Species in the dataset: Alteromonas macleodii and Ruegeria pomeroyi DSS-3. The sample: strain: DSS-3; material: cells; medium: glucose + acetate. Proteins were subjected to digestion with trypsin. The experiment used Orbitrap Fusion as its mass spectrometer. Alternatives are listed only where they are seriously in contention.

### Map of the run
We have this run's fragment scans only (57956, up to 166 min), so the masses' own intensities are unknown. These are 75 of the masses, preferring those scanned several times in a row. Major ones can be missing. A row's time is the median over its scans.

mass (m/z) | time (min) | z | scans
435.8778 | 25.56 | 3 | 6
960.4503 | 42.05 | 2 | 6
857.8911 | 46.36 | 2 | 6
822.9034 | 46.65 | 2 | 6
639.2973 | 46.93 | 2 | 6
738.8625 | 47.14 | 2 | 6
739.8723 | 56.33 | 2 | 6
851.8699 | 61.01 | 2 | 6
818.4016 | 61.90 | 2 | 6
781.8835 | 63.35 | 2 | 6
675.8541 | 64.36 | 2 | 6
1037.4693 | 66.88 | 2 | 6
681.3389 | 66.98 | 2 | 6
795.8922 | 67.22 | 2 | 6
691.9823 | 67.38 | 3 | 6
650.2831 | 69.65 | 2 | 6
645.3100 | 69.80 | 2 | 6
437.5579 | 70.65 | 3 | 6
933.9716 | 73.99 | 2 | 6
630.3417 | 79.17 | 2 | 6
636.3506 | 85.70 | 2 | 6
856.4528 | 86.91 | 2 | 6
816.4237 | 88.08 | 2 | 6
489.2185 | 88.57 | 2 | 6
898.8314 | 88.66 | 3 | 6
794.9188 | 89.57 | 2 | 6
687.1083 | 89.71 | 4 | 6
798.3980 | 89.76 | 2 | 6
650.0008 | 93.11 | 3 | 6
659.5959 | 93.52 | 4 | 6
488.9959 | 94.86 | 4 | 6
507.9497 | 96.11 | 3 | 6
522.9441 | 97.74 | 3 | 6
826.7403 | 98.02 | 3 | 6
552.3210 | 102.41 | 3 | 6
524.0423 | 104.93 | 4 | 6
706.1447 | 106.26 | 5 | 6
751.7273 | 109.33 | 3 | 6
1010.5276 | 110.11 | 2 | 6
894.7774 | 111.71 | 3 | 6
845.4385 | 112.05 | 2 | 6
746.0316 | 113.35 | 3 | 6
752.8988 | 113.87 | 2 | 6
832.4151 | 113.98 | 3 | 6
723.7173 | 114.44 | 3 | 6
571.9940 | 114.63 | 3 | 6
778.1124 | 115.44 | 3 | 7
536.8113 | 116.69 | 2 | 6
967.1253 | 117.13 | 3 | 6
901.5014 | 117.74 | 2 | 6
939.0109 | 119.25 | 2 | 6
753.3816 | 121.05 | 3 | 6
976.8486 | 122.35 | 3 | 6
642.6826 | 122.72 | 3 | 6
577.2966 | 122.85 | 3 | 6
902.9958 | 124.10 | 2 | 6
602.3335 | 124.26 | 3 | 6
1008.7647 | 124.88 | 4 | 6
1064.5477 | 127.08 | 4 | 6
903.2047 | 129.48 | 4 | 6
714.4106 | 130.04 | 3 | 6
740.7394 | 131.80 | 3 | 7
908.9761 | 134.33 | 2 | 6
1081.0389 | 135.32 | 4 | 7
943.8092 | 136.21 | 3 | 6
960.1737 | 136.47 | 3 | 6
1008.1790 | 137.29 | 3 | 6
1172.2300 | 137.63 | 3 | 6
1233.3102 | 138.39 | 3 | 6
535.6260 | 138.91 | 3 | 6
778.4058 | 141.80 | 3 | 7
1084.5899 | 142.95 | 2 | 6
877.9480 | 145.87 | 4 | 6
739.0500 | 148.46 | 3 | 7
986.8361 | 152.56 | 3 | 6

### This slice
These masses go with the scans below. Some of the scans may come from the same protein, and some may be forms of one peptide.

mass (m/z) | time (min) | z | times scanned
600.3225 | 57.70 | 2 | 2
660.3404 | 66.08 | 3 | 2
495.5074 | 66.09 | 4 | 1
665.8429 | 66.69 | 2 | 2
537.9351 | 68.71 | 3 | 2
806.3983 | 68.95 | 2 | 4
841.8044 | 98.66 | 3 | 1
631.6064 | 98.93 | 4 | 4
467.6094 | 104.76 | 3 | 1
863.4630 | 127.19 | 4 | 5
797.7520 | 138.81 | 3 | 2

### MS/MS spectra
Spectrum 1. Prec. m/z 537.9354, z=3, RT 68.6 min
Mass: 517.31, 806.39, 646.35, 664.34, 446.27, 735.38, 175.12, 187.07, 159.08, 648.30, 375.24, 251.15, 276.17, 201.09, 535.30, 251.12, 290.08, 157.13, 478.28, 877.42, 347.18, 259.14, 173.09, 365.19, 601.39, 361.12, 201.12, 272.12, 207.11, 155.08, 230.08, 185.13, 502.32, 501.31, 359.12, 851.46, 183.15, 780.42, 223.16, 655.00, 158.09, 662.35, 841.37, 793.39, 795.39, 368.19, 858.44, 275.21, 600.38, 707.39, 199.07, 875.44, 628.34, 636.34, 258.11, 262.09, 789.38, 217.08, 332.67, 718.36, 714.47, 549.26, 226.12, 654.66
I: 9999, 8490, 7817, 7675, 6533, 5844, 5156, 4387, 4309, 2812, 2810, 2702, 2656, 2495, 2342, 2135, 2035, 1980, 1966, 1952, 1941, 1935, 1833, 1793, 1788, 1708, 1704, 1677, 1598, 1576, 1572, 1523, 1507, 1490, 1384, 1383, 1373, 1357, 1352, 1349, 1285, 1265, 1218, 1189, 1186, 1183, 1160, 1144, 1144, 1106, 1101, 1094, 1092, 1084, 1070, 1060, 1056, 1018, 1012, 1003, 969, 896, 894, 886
Assignment: HLNLGEAAC[+57.0215]EAAVTR (confident)
From: Dihydrofolate synthase/folylpolyglutamate synthase (folC, Q5LLV3)
Peaks accounted for: 175.12 [y1] | 276.17 [y2] | 375.24 [y3] | 446.27 [y4] | 517.31 [y5] | 646.35 [y6] | 806.39 [y7] | 877.42 [y8] | 251.15 [b2] | 365.19 [b3] | 478.28 [b4] | 535.30 [b5] | 664.34 [b6] | 332.67 [b6^2] | 735.38 [b7] | 368.19 [b7^2] | 158.09 [y1-NH3] | 259.14 [y2-NH3] | 628.34 [y6-H2O] | 347.18 [b3-H2O] | 718.36 [b7-NH3] | 223.16 [a2] | 636.34 [a6] | 707.39 [a7] | 159.08 [internal GE-CO] | 173.09 [internal EA-CO] | 187.07 [internal GE] | 201.09 [internal EA] | 201.12 [internal VT] | 258.11 [internal GEA] | 262.09 [internal C[+57.0215]E-CO] | 272.12 [internal EAA] | 290.08 [internal C[+57.0215]E] | 361.12 [internal AC[+57.0215]E]

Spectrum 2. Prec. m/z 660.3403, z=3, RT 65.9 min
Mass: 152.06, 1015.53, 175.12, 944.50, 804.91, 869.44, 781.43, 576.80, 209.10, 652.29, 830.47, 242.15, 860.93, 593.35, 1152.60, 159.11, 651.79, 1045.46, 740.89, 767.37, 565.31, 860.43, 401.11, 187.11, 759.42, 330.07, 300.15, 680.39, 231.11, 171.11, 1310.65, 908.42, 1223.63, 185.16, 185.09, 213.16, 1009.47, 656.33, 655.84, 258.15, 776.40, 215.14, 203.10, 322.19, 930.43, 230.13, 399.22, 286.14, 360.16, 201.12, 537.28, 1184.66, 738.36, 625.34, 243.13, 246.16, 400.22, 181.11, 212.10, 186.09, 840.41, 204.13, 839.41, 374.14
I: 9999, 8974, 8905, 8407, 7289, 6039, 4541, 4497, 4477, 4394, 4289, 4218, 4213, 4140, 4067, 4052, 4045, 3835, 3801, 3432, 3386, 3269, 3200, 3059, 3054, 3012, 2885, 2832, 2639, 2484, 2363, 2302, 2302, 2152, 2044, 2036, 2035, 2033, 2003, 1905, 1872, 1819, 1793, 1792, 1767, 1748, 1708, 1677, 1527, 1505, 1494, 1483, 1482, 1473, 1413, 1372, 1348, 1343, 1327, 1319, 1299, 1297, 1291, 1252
Assignment: AGIEGAGLSAHAYTSPHLAR (confident)
From: Dihydrofolate synthase/folylpolyglutamate synthase (folC, Q5LLV3)
Peaks accounted for: 175.12 [y1] | 246.16 [y2] | 593.35 [y5] | 680.39 [y6] | 781.43 [y7] | 944.50 [y8] | 1015.53 [y9] | 1152.60 [y10] | 576.80 [y10^2] | 1223.63 [y11] | 1310.65 [y12] | 655.84 [y12^2] | 740.89 [y14^2] | 776.40 [y15^2] | 804.91 [y16^2] | 869.44 [y17^2] | 242.15 [b3] | 860.43 [y17-H2O^2] | 860.93 [y17-NH3^2] | 171.11 [internal GI] | 181.11 [internal AH-CO] | 185.09 [internal SP] | 186.09 [internal GAG] | 201.12 [internal LS] | 209.10 [internal AH] | 215.14 [internal IE-CO] | 243.13 [internal IE] | 258.15 [internal GLS] | 286.14 [internal TSP] | 300.15 [internal GIE] | 322.19 [internal HLA]

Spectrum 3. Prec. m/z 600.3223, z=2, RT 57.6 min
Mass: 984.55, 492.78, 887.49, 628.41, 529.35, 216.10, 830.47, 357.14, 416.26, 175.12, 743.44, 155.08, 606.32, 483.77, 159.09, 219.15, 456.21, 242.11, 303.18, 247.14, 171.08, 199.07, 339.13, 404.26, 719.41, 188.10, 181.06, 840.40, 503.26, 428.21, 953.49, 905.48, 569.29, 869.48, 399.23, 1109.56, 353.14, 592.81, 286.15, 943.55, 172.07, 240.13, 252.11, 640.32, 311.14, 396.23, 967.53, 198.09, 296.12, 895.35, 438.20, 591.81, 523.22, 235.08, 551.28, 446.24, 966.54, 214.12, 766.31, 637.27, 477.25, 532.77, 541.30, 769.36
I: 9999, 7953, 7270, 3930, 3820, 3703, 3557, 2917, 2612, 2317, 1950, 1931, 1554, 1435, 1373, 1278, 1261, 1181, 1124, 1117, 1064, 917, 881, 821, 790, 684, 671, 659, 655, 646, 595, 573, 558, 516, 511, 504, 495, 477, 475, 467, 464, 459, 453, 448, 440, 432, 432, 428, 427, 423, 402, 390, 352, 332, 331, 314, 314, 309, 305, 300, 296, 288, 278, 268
Assignment: TNPGSDVILQR (confident)
From: Dihydrofolate synthase/folylpolyglutamate synthase (folC, Q5LLV3)
Peaks accounted for: 175.12 [y1] | 303.18 [y2] | 416.26 [y3] | 529.35 [y4] | 628.41 [y5] | 743.44 [y6] | 830.47 [y7] | 887.49 [y8] | 984.55 [y9] | 492.78 [y9^2] | 216.10 [b2] | 286.15 [y2-NH3] | 399.23 [y3-NH3] | 869.48 [y8-H2O] | 966.54 [y9-H2O] | 967.53 [y9-NH3] | 483.77 [y9-H2O^2] | 198.09 [b2-H2O] | 199.07 [b2-NH3] | 296.12 [b3-NH3] | 353.14 [b4-NH3] | 188.10 [a2] | 591.81 [precursor-NH3^2] | 155.08 [internal PG] | 242.11 [internal PGS] | 357.14 [internal PGSD] | 456.21 [internal PGSDV] | 569.29 [internal PGSDVI]
Probable second peptide in the scan: NHDGVNEEWISDKTR, charge 3, m/z 600.61; its peaks: 252.11 [b2] | 404.26 [y3] | 523.22 [b5] | 606.32 [y5] | 637.27 [b6] | 719.41 [y6] | 766.31 [b7] | 895.35 [b8] | 905.48 [y7]

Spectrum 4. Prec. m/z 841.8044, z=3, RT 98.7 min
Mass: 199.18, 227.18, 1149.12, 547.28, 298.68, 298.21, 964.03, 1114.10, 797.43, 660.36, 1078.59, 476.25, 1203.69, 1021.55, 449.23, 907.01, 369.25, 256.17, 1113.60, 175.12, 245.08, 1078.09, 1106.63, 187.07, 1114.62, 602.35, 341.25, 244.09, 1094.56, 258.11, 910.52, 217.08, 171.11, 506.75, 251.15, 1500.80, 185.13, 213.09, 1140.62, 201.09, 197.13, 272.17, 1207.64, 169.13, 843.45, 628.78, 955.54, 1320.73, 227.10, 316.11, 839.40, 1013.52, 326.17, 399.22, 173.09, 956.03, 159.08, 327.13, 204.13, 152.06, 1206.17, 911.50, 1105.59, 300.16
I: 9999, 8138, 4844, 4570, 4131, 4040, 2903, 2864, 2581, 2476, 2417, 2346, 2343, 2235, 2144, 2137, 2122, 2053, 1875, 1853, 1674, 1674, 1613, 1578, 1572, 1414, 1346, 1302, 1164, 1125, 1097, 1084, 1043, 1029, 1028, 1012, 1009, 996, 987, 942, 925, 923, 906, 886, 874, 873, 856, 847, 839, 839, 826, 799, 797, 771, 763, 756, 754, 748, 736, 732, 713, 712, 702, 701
Assignment: LLAALDNPQDRLPPVIHIAGTNGK (confident)
From: Dihydrofolate synthase/folylpolyglutamate synthase (folC, Q5LLV3)
Peaks accounted for: 204.13 [y2] | 476.25 [y5] | 547.28 [y6] | 660.36 [y7] | 797.43 [y8] | 399.22 [y8^2] | 910.52 [y9] | 1106.63 [y11] | 1203.69 [y12] | 602.35 [y12^2] | 907.01 [y17^2] | 964.03 [y18^2] | 1021.55 [y19^2] | 1078.09 [y20^2] | 1113.60 [y21^2] | 1149.12 [y22^2] | 227.18 [b2] | 298.21 [b3] | 369.25 [b4] | 1207.64 [b11] | 1320.73 [b12] | 199.18 [a2] | 341.25 [a4] | 159.08 [internal GT] | 169.13 [internal PV-CO] | 185.13 [internal LA] | 197.13 [internal PV] | 244.09 [internal QD] | 251.15 [internal IH] | 256.17 [internal LAA] | 300.16 [internal ALD] | 327.13 [internal DNP] | 1078.59 [y20^2 13C] | 1114.10 [y21^2 13C]

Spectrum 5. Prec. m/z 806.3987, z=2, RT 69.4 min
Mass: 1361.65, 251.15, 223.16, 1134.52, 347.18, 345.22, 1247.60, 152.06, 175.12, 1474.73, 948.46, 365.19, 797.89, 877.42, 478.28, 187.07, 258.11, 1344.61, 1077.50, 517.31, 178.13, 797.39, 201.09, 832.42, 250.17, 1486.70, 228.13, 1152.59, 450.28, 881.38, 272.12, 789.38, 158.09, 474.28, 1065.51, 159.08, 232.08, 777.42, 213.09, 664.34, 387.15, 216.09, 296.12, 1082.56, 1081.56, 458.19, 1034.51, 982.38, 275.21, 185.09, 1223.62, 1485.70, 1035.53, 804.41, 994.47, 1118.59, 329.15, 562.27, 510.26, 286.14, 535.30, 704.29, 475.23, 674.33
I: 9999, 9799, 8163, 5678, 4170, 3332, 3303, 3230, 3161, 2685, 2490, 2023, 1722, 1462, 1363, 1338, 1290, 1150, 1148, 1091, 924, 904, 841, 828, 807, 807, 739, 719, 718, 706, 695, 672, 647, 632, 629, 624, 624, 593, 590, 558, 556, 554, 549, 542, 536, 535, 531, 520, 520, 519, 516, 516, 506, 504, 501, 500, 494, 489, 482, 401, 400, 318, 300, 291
Same neutral mass as scan 1, at another charge. Recurring here: scan 1's b2, b3, b4, b5, b6, y1, y5 and y8.
Assignment: HLNLGEAAC[+57.0215]EAAVTR (confident)
From: Dihydrofolate synthase/folylpolyglutamate synthase (folC, Q5LLV3)
Peaks accounted for: 175.12 [y1] | 517.31 [y5] | 877.42 [y8] | 948.46 [y9] | 1077.50 [y10] | 1134.52 [y11] | 1247.60 [y12] | 1361.65 [y13] | 1474.73 [y14] | 251.15 [b2] | 365.19 [b3] | 478.28 [b4] | 535.30 [b5] | 664.34 [b6] | 158.09 [y1-NH3] | 1344.61 [y13-NH3] | 347.18 [b3-H2O] | 223.16 [a2] | 450.28 [a4] | 797.39 [precursor-H2O^2] | 797.89 [precursor-NH3^2] | 159.08 [internal GE-CO] | 187.07 [internal GE] | 201.09 [internal EA] | 228.13 [internal LN] | 258.11 [internal GEA] | 272.12 [internal EAA] | 329.15 [internal GEAA]

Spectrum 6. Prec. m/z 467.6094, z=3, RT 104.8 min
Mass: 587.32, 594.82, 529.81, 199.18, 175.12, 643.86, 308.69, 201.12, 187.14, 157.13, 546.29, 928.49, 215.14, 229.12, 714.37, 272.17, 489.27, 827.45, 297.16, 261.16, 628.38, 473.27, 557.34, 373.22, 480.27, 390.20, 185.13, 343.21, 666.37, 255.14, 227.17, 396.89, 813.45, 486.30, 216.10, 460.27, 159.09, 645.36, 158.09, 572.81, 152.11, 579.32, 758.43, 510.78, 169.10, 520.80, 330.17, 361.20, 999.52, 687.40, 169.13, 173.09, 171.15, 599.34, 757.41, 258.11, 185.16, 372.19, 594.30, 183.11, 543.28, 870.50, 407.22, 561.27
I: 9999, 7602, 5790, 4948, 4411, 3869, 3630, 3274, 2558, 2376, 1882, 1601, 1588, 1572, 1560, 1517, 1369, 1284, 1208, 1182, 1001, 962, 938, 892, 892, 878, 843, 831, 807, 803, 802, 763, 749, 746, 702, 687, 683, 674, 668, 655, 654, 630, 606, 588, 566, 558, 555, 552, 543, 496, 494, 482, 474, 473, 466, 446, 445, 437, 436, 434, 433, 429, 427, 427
Assignment: IIDLTLDRVWR as its M+1 isotope (confident)
From: Dihydrofolate synthase/folylpolyglutamate synthase (folC, Q5LLV3)
Peaks accounted for: 175.12 [y1] | 361.20 [y2] | 460.27 [y3] | 308.69 [y4^2] | 473.27 [y7^2] | 529.81 [y8^2] | 587.32 [y9^2] | 643.86 [y10^2] | 227.17 [b2] | 158.09 [y1-NH3] | 599.34 [y4-NH3] | 714.37 [y5-NH3] | 827.45 [y6-NH3] | 928.49 [y7-NH3] | 520.80 [y8-H2O^2] | 199.18 [a2] | 187.14 [internal LT-CO] | 201.12 [internal ID-CO] | 215.14 [internal LT] | 229.12 [internal ID] | 330.17 [internal DLT] | 159.09 [W immonium]

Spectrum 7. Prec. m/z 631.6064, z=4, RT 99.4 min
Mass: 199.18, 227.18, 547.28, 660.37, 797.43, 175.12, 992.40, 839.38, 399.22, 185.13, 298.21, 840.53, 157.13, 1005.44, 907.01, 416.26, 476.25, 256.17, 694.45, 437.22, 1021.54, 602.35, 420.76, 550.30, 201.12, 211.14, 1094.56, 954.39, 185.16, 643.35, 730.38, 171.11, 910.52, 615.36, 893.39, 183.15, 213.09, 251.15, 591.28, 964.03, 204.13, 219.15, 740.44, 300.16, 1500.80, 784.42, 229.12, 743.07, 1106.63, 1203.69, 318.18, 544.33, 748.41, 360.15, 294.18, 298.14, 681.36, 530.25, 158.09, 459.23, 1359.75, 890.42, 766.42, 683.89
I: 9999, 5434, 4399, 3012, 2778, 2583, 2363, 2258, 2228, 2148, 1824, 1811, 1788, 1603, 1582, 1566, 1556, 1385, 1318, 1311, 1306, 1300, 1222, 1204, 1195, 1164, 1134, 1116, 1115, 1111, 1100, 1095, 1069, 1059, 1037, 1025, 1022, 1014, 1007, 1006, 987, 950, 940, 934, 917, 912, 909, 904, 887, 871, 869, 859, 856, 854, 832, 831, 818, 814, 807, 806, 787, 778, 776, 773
Same neutral mass as scan 4, in a different charge state. Recurring here: that scan's y8^2, y9, y11, y12, y12^2, y17^2, y18^2 and y19^2.
Assignment: LLAALDNPQDRLPPVIHIAGTNGK (confident)
From: Dihydrofolate synthase/folylpolyglutamate synthase (folC, Q5LLV3)
Peaks accounted for: 204.13 [y2] | 318.18 [y3] | 476.25 [y5] | 547.28 [y6] | 660.37 [y7] | 797.43 [y8] | 399.22 [y8^2] | 910.52 [y9] | 1106.63 [y11] | 1203.69 [y12] | 602.35 [y12^2] | 907.01 [y17^2] | 964.03 [y18^2] | 1021.54 [y19^2] | 681.36 [y19^3] | 766.42 [y22^3] | 227.18 [b2] | 298.21 [b3] | 530.25 [y6-NH3] | 199.18 [a2] | 157.13 [internal LA-CO] | 183.15 [internal LP-CO] | 185.13 [internal LA] | 201.12 [internal LD-CO] | 211.14 [internal LP] | 229.12 [internal LD] | 251.15 [internal IH] | 256.17 [internal LAA] | 294.18 [internal PPV] | 300.16 [internal ALD] | 544.33 [internal PPVIH]

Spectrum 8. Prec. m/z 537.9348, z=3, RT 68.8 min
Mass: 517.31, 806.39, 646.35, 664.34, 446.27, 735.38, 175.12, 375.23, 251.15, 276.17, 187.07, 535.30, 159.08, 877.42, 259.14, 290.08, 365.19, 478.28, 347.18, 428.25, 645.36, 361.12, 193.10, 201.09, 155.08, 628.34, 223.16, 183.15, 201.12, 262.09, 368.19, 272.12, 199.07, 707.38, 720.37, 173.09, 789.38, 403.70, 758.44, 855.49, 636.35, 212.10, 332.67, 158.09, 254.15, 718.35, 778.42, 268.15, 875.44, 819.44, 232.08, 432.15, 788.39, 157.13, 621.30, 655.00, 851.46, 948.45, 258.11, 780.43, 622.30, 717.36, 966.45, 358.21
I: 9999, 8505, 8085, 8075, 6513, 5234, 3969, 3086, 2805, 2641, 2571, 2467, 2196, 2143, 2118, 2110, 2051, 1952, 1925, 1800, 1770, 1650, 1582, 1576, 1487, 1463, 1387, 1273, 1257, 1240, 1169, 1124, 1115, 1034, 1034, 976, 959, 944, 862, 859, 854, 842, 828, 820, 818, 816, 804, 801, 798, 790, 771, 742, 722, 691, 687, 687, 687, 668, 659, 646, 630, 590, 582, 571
Same neutral mass as scan 5, at another charge. The peaks in common include that scan's b3, b4, b5, b6, y1, y5, y8 and y9.
Assignment: HLNLGEAAC[+57.0215]EAAVTR (confident)
From: Dihydrofolate synthase/folylpolyglutamate synthase (folC, Q5LLV3)
Peaks accounted for: 175.12 [y1] | 276.17 [y2] | 375.23 [y3] | 446.27 [y4] | 517.31 [y5] | 646.35 [y6] | 806.39 [y7] | 877.42 [y8] | 948.45 [y9] | 251.15 [b2] | 365.19 [b3] | 478.28 [b4] | 535.30 [b5] | 268.15 [b5^2] | 664.34 [b6] | 332.67 [b6^2] | 735.38 [b7] | 368.19 [b7^2] | 966.45 [b9] | 158.09 [y1-NH3] | 259.14 [y2-NH3] | 358.21 [y3-NH3] | 628.34 [y6-H2O] | 347.18 [b3-H2O] | 717.36 [b7-H2O] | 718.35 [b7-NH3] | 789.38 [b8-NH3] | 223.16 [a2] | 636.35 [a6] | 707.38 [a7] | 159.08 [internal GE-CO] | 173.09 [internal EA-CO] | 187.07 [internal GE] | 201.09 [internal EA] | 201.12 [internal VT] | 232.08 [internal AC[+57.0215]] | 258.11 [internal GEA] | 262.09 [internal C[+57.0215]E-CO] | 272.12 [internal EAA] | 290.08 [internal C[+57.0215]E] | 361.12 [internal AC[+57.0215]E] | 432.15 [internal EAAC[+57.0215]]

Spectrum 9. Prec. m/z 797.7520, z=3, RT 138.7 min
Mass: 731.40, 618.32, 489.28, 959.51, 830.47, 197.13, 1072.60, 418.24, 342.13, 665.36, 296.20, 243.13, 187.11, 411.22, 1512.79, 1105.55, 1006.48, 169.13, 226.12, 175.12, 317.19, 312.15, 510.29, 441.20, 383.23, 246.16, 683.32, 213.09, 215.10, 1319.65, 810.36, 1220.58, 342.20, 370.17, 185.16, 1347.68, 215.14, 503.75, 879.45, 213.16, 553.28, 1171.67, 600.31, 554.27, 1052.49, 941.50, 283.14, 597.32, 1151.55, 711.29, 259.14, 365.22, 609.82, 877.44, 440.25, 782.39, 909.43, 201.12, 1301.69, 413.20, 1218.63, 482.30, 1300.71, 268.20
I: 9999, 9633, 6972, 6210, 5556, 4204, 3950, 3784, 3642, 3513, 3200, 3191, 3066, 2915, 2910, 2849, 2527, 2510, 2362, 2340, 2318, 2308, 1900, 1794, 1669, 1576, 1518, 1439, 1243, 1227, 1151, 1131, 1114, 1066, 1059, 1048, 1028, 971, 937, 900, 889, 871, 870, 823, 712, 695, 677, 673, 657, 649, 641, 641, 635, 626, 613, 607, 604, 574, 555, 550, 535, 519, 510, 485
Assignment: DVPVVSGPQPDEVLEVIEATAAR (confident)
From: Dihydrofolate synthase/folylpolyglutamate synthase (folC, Q5LLV3)
Peaks accounted for: 175.12 [y1] | 246.16 [y2] | 317.19 [y3] | 418.24 [y4] | 489.28 [y5] | 618.32 [y6] | 731.40 [y7] | 830.47 [y8] | 959.51 [y9] | 1072.60 [y10] | 1171.67 [y11] | 1300.71 [y12] | 1512.79 [y14] | 215.10 [b2] | 312.15 [b3] | 411.22 [b4] | 510.29 [b5] | 597.32 [b6] | 879.45 [b9] | 1220.58 [b12] | 1319.65 [b13] | 600.31 [y6-H2O] | 941.50 [y9-H2O] | 187.11 [a2] | 383.23 [a4] | 482.30 [a5] | 169.13 [internal VP-CO] | 185.16 [internal VL-CO] | 197.13 [internal VP] | 213.09 [internal PD] | 213.16 [internal VL] | 215.14 [internal LE-CO] | 226.12 [internal PQ] | 243.13 [internal LE] | 283.14 [internal GPQ] | 296.20 [internal VPV] | 342.13 [internal PDE] | 342.20 [internal EVL] | 370.17 [internal SGPQ] | 440.25 [internal PVVSG] | 441.20 [internal PDEV] | 683.32 [internal PDEVLE]

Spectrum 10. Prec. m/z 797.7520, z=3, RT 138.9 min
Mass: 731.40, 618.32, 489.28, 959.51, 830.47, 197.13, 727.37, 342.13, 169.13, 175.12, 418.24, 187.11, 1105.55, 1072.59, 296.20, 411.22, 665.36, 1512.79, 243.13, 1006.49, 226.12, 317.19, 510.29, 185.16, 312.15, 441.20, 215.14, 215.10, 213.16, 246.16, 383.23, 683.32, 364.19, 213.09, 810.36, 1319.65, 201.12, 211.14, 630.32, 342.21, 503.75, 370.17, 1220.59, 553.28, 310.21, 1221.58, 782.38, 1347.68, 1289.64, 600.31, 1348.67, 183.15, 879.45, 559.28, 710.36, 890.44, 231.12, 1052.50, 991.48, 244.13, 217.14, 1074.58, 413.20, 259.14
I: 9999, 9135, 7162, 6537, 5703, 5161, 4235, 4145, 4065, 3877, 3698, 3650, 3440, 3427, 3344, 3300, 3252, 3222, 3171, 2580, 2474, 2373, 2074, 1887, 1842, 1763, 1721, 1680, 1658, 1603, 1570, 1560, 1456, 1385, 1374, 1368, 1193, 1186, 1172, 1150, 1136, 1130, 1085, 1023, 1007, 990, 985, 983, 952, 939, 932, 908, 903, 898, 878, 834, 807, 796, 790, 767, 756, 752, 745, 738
Same precursor as scan 9 and at about the same time. The peaks in common include that scan's y4, y5, y6, y7, y8, y9, y10 and y14.
Assignment: DVPVVSGPQPDEVLEVIEATAAR (confident)
From: Dihydrofolate synthase/folylpolyglutamate synthase (folC, Q5LLV3)
Peaks accounted for: 175.12 [y1] | 246.16 [y2] | 317.19 [y3] | 418.24 [y4] | 489.28 [y5] | 618.32 [y6] | 731.40 [y7] | 830.47 [y8] | 959.51 [y9] | 1072.59 [y10] | 1512.79 [y14] | 215.10 [b2] | 312.15 [b3] | 411.22 [b4] | 510.29 [b5] | 879.45 [b9] | 1319.65 [b13] | 600.31 [y6-H2O] | 187.11 [a2] | 383.23 [a4] | 169.13 [internal VP-CO] | 185.16 [internal VL-CO] | 197.13 [internal VP] | 213.09 [internal PD] | 213.16 [internal VL] | 215.14 [internal LE-CO] | 226.12 [internal PQ] | 243.13 [internal LE] | 244.13 [internal VSG] | 296.20 [internal VPV] | 342.13 [internal PDE] | 370.17 [internal SGPQ] | 441.20 [internal PDEV] | 683.32 [internal PDEVLE]
Probable second peptide in the scan: IPVLVDGDHVITDSSAIMTYLADKHGQLTYPAGTPER, charge 5, m/z 797.01; its peaks: 211.14 [b2] | 310.21 [b3] | 559.28 [y5] | 630.32 [y6] | 727.37 [y7] | 890.44 [y8] | 991.48 [y9] | 1289.64 [y12]

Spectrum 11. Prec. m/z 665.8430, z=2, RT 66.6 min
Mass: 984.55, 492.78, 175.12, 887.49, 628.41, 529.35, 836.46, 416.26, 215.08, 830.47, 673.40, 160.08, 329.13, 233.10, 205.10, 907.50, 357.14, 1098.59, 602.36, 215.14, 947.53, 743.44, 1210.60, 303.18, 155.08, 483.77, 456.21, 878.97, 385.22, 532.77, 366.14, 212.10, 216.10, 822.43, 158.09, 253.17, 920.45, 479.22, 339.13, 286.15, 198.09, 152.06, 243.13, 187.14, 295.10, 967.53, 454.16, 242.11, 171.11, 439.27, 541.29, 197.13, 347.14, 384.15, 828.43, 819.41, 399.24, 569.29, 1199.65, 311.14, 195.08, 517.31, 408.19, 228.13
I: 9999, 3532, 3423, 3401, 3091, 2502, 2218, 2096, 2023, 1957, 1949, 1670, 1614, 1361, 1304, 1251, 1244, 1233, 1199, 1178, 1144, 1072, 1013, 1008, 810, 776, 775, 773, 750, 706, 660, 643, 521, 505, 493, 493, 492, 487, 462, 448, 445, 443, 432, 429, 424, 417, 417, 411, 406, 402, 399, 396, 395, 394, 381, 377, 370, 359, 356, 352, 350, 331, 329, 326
Relative to scan 3, this peptide measures about 131.04 Da heavier. The peaks in common include that scan's y3, y4, y5, y6, y7, y8, y9 and y9^2. Moved by the same mass: scan 3's b2 to 347.14 (b3 here).
Assignment: MTNPGSDVILQR (confident)
From: Dihydrofolate synthase/folylpolyglutamate synthase (folC, Q5LLV3)
Peaks accounted for: 175.12 [y1] | 303.18 [y2] | 416.26 [y3] | 529.35 [y4] | 628.41 [y5] | 743.44 [y6] | 830.47 [y7] | 887.49 [y8] | 984.55 [y9] | 492.78 [y9^2] | 1098.59 [y10] | 233.10 [b2] | 347.14 [b3] | 158.09 [y1-NH3] | 286.15 [y2-NH3] | 399.24 [y3-NH3] | 967.53 [y9-NH3] | 483.77 [y9-H2O^2] | 215.08 [b2-H2O] | 329.13 [b3-H2O] | 205.10 [a2] | 155.08 [internal PG] | 212.10 [internal NP] | 242.11 [internal PGS] | 357.14 [internal PGSD] | 456.21 [internal PGSDV] | 569.29 [internal PGSDVI]

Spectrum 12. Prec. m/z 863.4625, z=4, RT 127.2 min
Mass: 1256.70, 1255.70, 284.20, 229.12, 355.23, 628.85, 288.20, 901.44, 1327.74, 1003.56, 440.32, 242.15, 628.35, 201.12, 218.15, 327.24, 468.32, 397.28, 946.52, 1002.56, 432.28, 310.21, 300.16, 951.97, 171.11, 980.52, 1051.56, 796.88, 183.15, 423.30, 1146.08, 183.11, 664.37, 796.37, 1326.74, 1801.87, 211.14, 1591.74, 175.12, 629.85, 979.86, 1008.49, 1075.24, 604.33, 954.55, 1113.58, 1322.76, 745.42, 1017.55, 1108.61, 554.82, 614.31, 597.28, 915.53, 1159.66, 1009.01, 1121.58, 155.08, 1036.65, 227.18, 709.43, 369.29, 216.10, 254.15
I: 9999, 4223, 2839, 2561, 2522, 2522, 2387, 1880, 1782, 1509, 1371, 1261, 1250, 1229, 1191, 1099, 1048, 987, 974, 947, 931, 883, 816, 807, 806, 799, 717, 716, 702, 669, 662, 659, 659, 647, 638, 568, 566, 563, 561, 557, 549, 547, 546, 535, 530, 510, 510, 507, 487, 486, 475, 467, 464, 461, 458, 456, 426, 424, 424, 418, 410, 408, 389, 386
Assignment: LDATNVIARPALSIITPISMDHEQFLGDTLAK (fairly confident)
From: Dihydrofolate synthase/folylpolyglutamate synthase (folC, Q5LLV3)
Peaks accounted for: 218.15 [y2] | 432.28 [y4] | 604.33 [y6] | 1121.58 [y10] | 1591.74 [y14] | 796.37 [y14^2] | 1801.87 [y16] | 901.44 [y16^2] | 951.97 [y17^2] | 946.52 [y26^3] | 1017.55 [y28^3] | 229.12 [b2] | 300.16 [b3] | 614.31 [b6] | 597.28 [b6-NH3] | 201.12 [a2] | 284.20 [internal VIA] | 796.88 [y14^2 13C]

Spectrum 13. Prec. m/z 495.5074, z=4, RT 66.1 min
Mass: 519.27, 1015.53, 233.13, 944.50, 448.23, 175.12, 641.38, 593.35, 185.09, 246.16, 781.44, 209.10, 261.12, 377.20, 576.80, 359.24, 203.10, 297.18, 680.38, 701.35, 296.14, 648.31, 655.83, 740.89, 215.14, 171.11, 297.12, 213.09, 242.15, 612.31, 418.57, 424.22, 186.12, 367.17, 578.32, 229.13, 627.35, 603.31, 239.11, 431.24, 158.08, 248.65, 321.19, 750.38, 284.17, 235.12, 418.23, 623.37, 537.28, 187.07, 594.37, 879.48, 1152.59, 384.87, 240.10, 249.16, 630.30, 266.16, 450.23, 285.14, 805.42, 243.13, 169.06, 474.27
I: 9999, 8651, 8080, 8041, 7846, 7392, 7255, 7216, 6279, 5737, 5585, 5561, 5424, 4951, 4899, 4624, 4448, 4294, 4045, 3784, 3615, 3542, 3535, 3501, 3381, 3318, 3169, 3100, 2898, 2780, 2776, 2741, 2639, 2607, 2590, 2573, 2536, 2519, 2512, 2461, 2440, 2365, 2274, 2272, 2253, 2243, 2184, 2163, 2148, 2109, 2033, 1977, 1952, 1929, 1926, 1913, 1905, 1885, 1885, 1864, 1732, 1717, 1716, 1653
The same neutral mass as scan 2, at another charge and at about the same time. Shared peaks include that scan's y6, y7, y8, y9, y10, y10^2, y12^2 and y14^2.
Assignment: AGIEGAGLSAHAYTSPHLAR (confident)
From: Dihydrofolate synthase/folylpolyglutamate synthase (folC, Q5LLV3)
Peaks accounted for: 175.12 [y1] | 246.16 [y2] | 359.24 [y3] | 248.65 [y4^2] | 593.35 [y5] | 297.18 [y5^2] | 680.38 [y6] | 781.44 [y7] | 944.50 [y8] | 1015.53 [y9] | 1152.59 [y10] | 576.80 [y10^2] | 384.87 [y10^3] | 612.31 [y11^2] | 655.83 [y12^2] | 740.89 [y14^2] | 242.15 [b3] | 229.13 [y2-NH3] | 603.31 [y11-H2O^2] | 296.14 [internal SAH] | 367.17 [internal SAHA]

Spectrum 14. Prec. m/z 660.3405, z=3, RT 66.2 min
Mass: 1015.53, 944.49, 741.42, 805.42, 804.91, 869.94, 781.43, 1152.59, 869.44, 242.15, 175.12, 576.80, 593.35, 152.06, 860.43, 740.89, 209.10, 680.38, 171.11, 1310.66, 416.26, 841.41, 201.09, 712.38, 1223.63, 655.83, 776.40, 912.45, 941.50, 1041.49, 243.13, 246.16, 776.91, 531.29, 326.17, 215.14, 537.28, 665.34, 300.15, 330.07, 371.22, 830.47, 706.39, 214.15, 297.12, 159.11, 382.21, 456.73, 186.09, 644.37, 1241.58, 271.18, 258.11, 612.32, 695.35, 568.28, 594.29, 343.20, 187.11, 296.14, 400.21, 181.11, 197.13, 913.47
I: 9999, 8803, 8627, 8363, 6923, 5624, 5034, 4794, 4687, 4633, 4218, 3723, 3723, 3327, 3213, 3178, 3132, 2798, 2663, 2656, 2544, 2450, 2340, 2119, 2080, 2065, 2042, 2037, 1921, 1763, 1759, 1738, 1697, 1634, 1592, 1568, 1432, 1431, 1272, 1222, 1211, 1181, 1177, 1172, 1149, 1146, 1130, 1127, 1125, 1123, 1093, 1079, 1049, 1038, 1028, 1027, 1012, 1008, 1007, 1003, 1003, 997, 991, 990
The same precursor as scan 2 and at about the same time. The peaks in common include scan 2's y10, y10^2, y11, y12, y12^2, y14^2, y16^2 and y17^2.
Assignment: AGIEGAGLSAHAYTSPHLAR (confident)
From: Dihydrofolate synthase/folylpolyglutamate synthase (folC, Q5LLV3)
Peaks accounted for: 175.12 [y1] | 246.16 [y2] | 593.35 [y5] | 680.38 [y6] | 781.43 [y7] | 944.49 [y8] | 1015.53 [y9] | 1152.59 [y10] | 576.80 [y10^2] | 1223.63 [y11] | 612.32 [y11^2] | 1310.66 [y12] | 655.83 [y12^2] | 712.38 [y13^2] | 740.89 [y14^2] | 804.91 [y16^2] | 869.44 [y17^2] | 242.15 [b3] | 568.28 [y10-NH3^2] | 860.43 [y17-H2O^2] | 214.15 [a3] | 171.11 [internal GI] | 181.11 [internal AH-CO] | 186.09 [internal GAG] | 209.10 [internal AH] | 215.14 [internal IE-CO] | 243.13 [internal IE] | 258.11 [internal EGA] | 296.14 [internal SAH] | 300.15 [internal GIE] | 805.42 [y16^2 13C] | 869.94 [y17^2 13C]

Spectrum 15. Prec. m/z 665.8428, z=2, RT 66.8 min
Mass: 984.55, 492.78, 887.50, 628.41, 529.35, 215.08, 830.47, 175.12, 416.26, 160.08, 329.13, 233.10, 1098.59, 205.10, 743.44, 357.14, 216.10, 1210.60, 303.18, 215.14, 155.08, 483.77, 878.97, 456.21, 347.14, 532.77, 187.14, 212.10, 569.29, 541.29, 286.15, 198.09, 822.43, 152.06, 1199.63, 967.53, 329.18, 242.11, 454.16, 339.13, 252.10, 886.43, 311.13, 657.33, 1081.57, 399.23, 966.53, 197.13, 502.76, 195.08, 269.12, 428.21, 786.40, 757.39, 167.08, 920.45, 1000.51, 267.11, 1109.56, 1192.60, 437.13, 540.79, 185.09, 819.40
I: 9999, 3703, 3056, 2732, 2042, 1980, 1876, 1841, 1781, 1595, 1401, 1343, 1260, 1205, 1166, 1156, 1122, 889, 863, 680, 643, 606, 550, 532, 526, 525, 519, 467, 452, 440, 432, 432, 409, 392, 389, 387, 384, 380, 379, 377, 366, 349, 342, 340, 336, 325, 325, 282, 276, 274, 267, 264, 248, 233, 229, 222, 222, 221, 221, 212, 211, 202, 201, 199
Same precursor as scan 11 and at about the same time. Recurring here: scan 11's y4, y5, y6, y7, y8, y9, y9^2 and y10.
Assignment: MTNPGSDVILQR (confident)
From: Dihydrofolate synthase/folylpolyglutamate synthase (folC, Q5LLV3)
Peaks accounted for: 175.12 [y1] | 303.18 [y2] | 416.26 [y3] | 529.35 [y4] | 628.41 [y5] | 743.44 [y6] | 830.47 [y7] | 887.50 [y8] | 984.55 [y9] | 492.78 [y9^2] | 1098.59 [y10] | 1199.63 [y11] | 233.10 [b2] | 347.14 [b3] | 286.15 [y2-NH3] | 399.23 [y3-NH3] | 966.53 [y9-H2O] | 967.53 [y9-NH3] | 483.77 [y9-H2O^2] | 1081.57 [y10-NH3] | 540.79 [y10-H2O^2] | 215.08 [b2-H2O] | 329.13 [b3-H2O] | 205.10 [a2] | 657.33 [precursor-NH3^2] | 155.08 [internal PG] | 198.09 [internal TN-H2O] | 212.10 [internal NP] | 216.10 [internal TN] | 242.11 [internal PGS] | 269.12 [internal NPG] | 357.14 [internal PGSD] | 456.21 [internal PGSDV] | 569.29 [internal PGSDVI]

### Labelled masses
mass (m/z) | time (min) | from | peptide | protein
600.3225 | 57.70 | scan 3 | TNPGSDVILQR | folC
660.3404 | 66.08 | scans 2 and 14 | AGIEGAGLSAHAYTSPHLAR | folC
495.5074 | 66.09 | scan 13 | AGIEGAGLSAHAYTSPHLAR | folC
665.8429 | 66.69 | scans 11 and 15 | MTNPGSDVILQR | folC
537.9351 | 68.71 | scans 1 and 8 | HLNLGEAAC[+57.0215]EAAVTR | folC
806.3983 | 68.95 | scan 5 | HLNLGEAAC[+57.0215]EAAVTR | folC
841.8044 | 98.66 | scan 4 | LLAALDNPQDRLPPVIHIAGTNGK | folC
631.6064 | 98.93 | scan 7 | LLAALDNPQDRLPPVIHIAGTNGK | folC
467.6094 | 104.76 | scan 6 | IIDLTLDRVWR as its M+1 isotope | folC
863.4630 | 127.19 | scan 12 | LDATNVIARPALSIITPISMDHEQFLGDTLAK | folC
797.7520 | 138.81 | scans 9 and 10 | DVPVVSGPQPDEVLEVIEATAAR | folC

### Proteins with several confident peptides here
- Scans 1, 2, 3, 4, 5, 6, 7, 8, 9, 10, 11, 12, 13, 14 and 15: 8 peptides of Dihydrofolate synthase/folylpolyglutamate synthase (folC, Q5LLV3). These scans cover residues 1-12, 20-54, 63-82, 147-178, 190-212 and 267-281 of its 424 residues.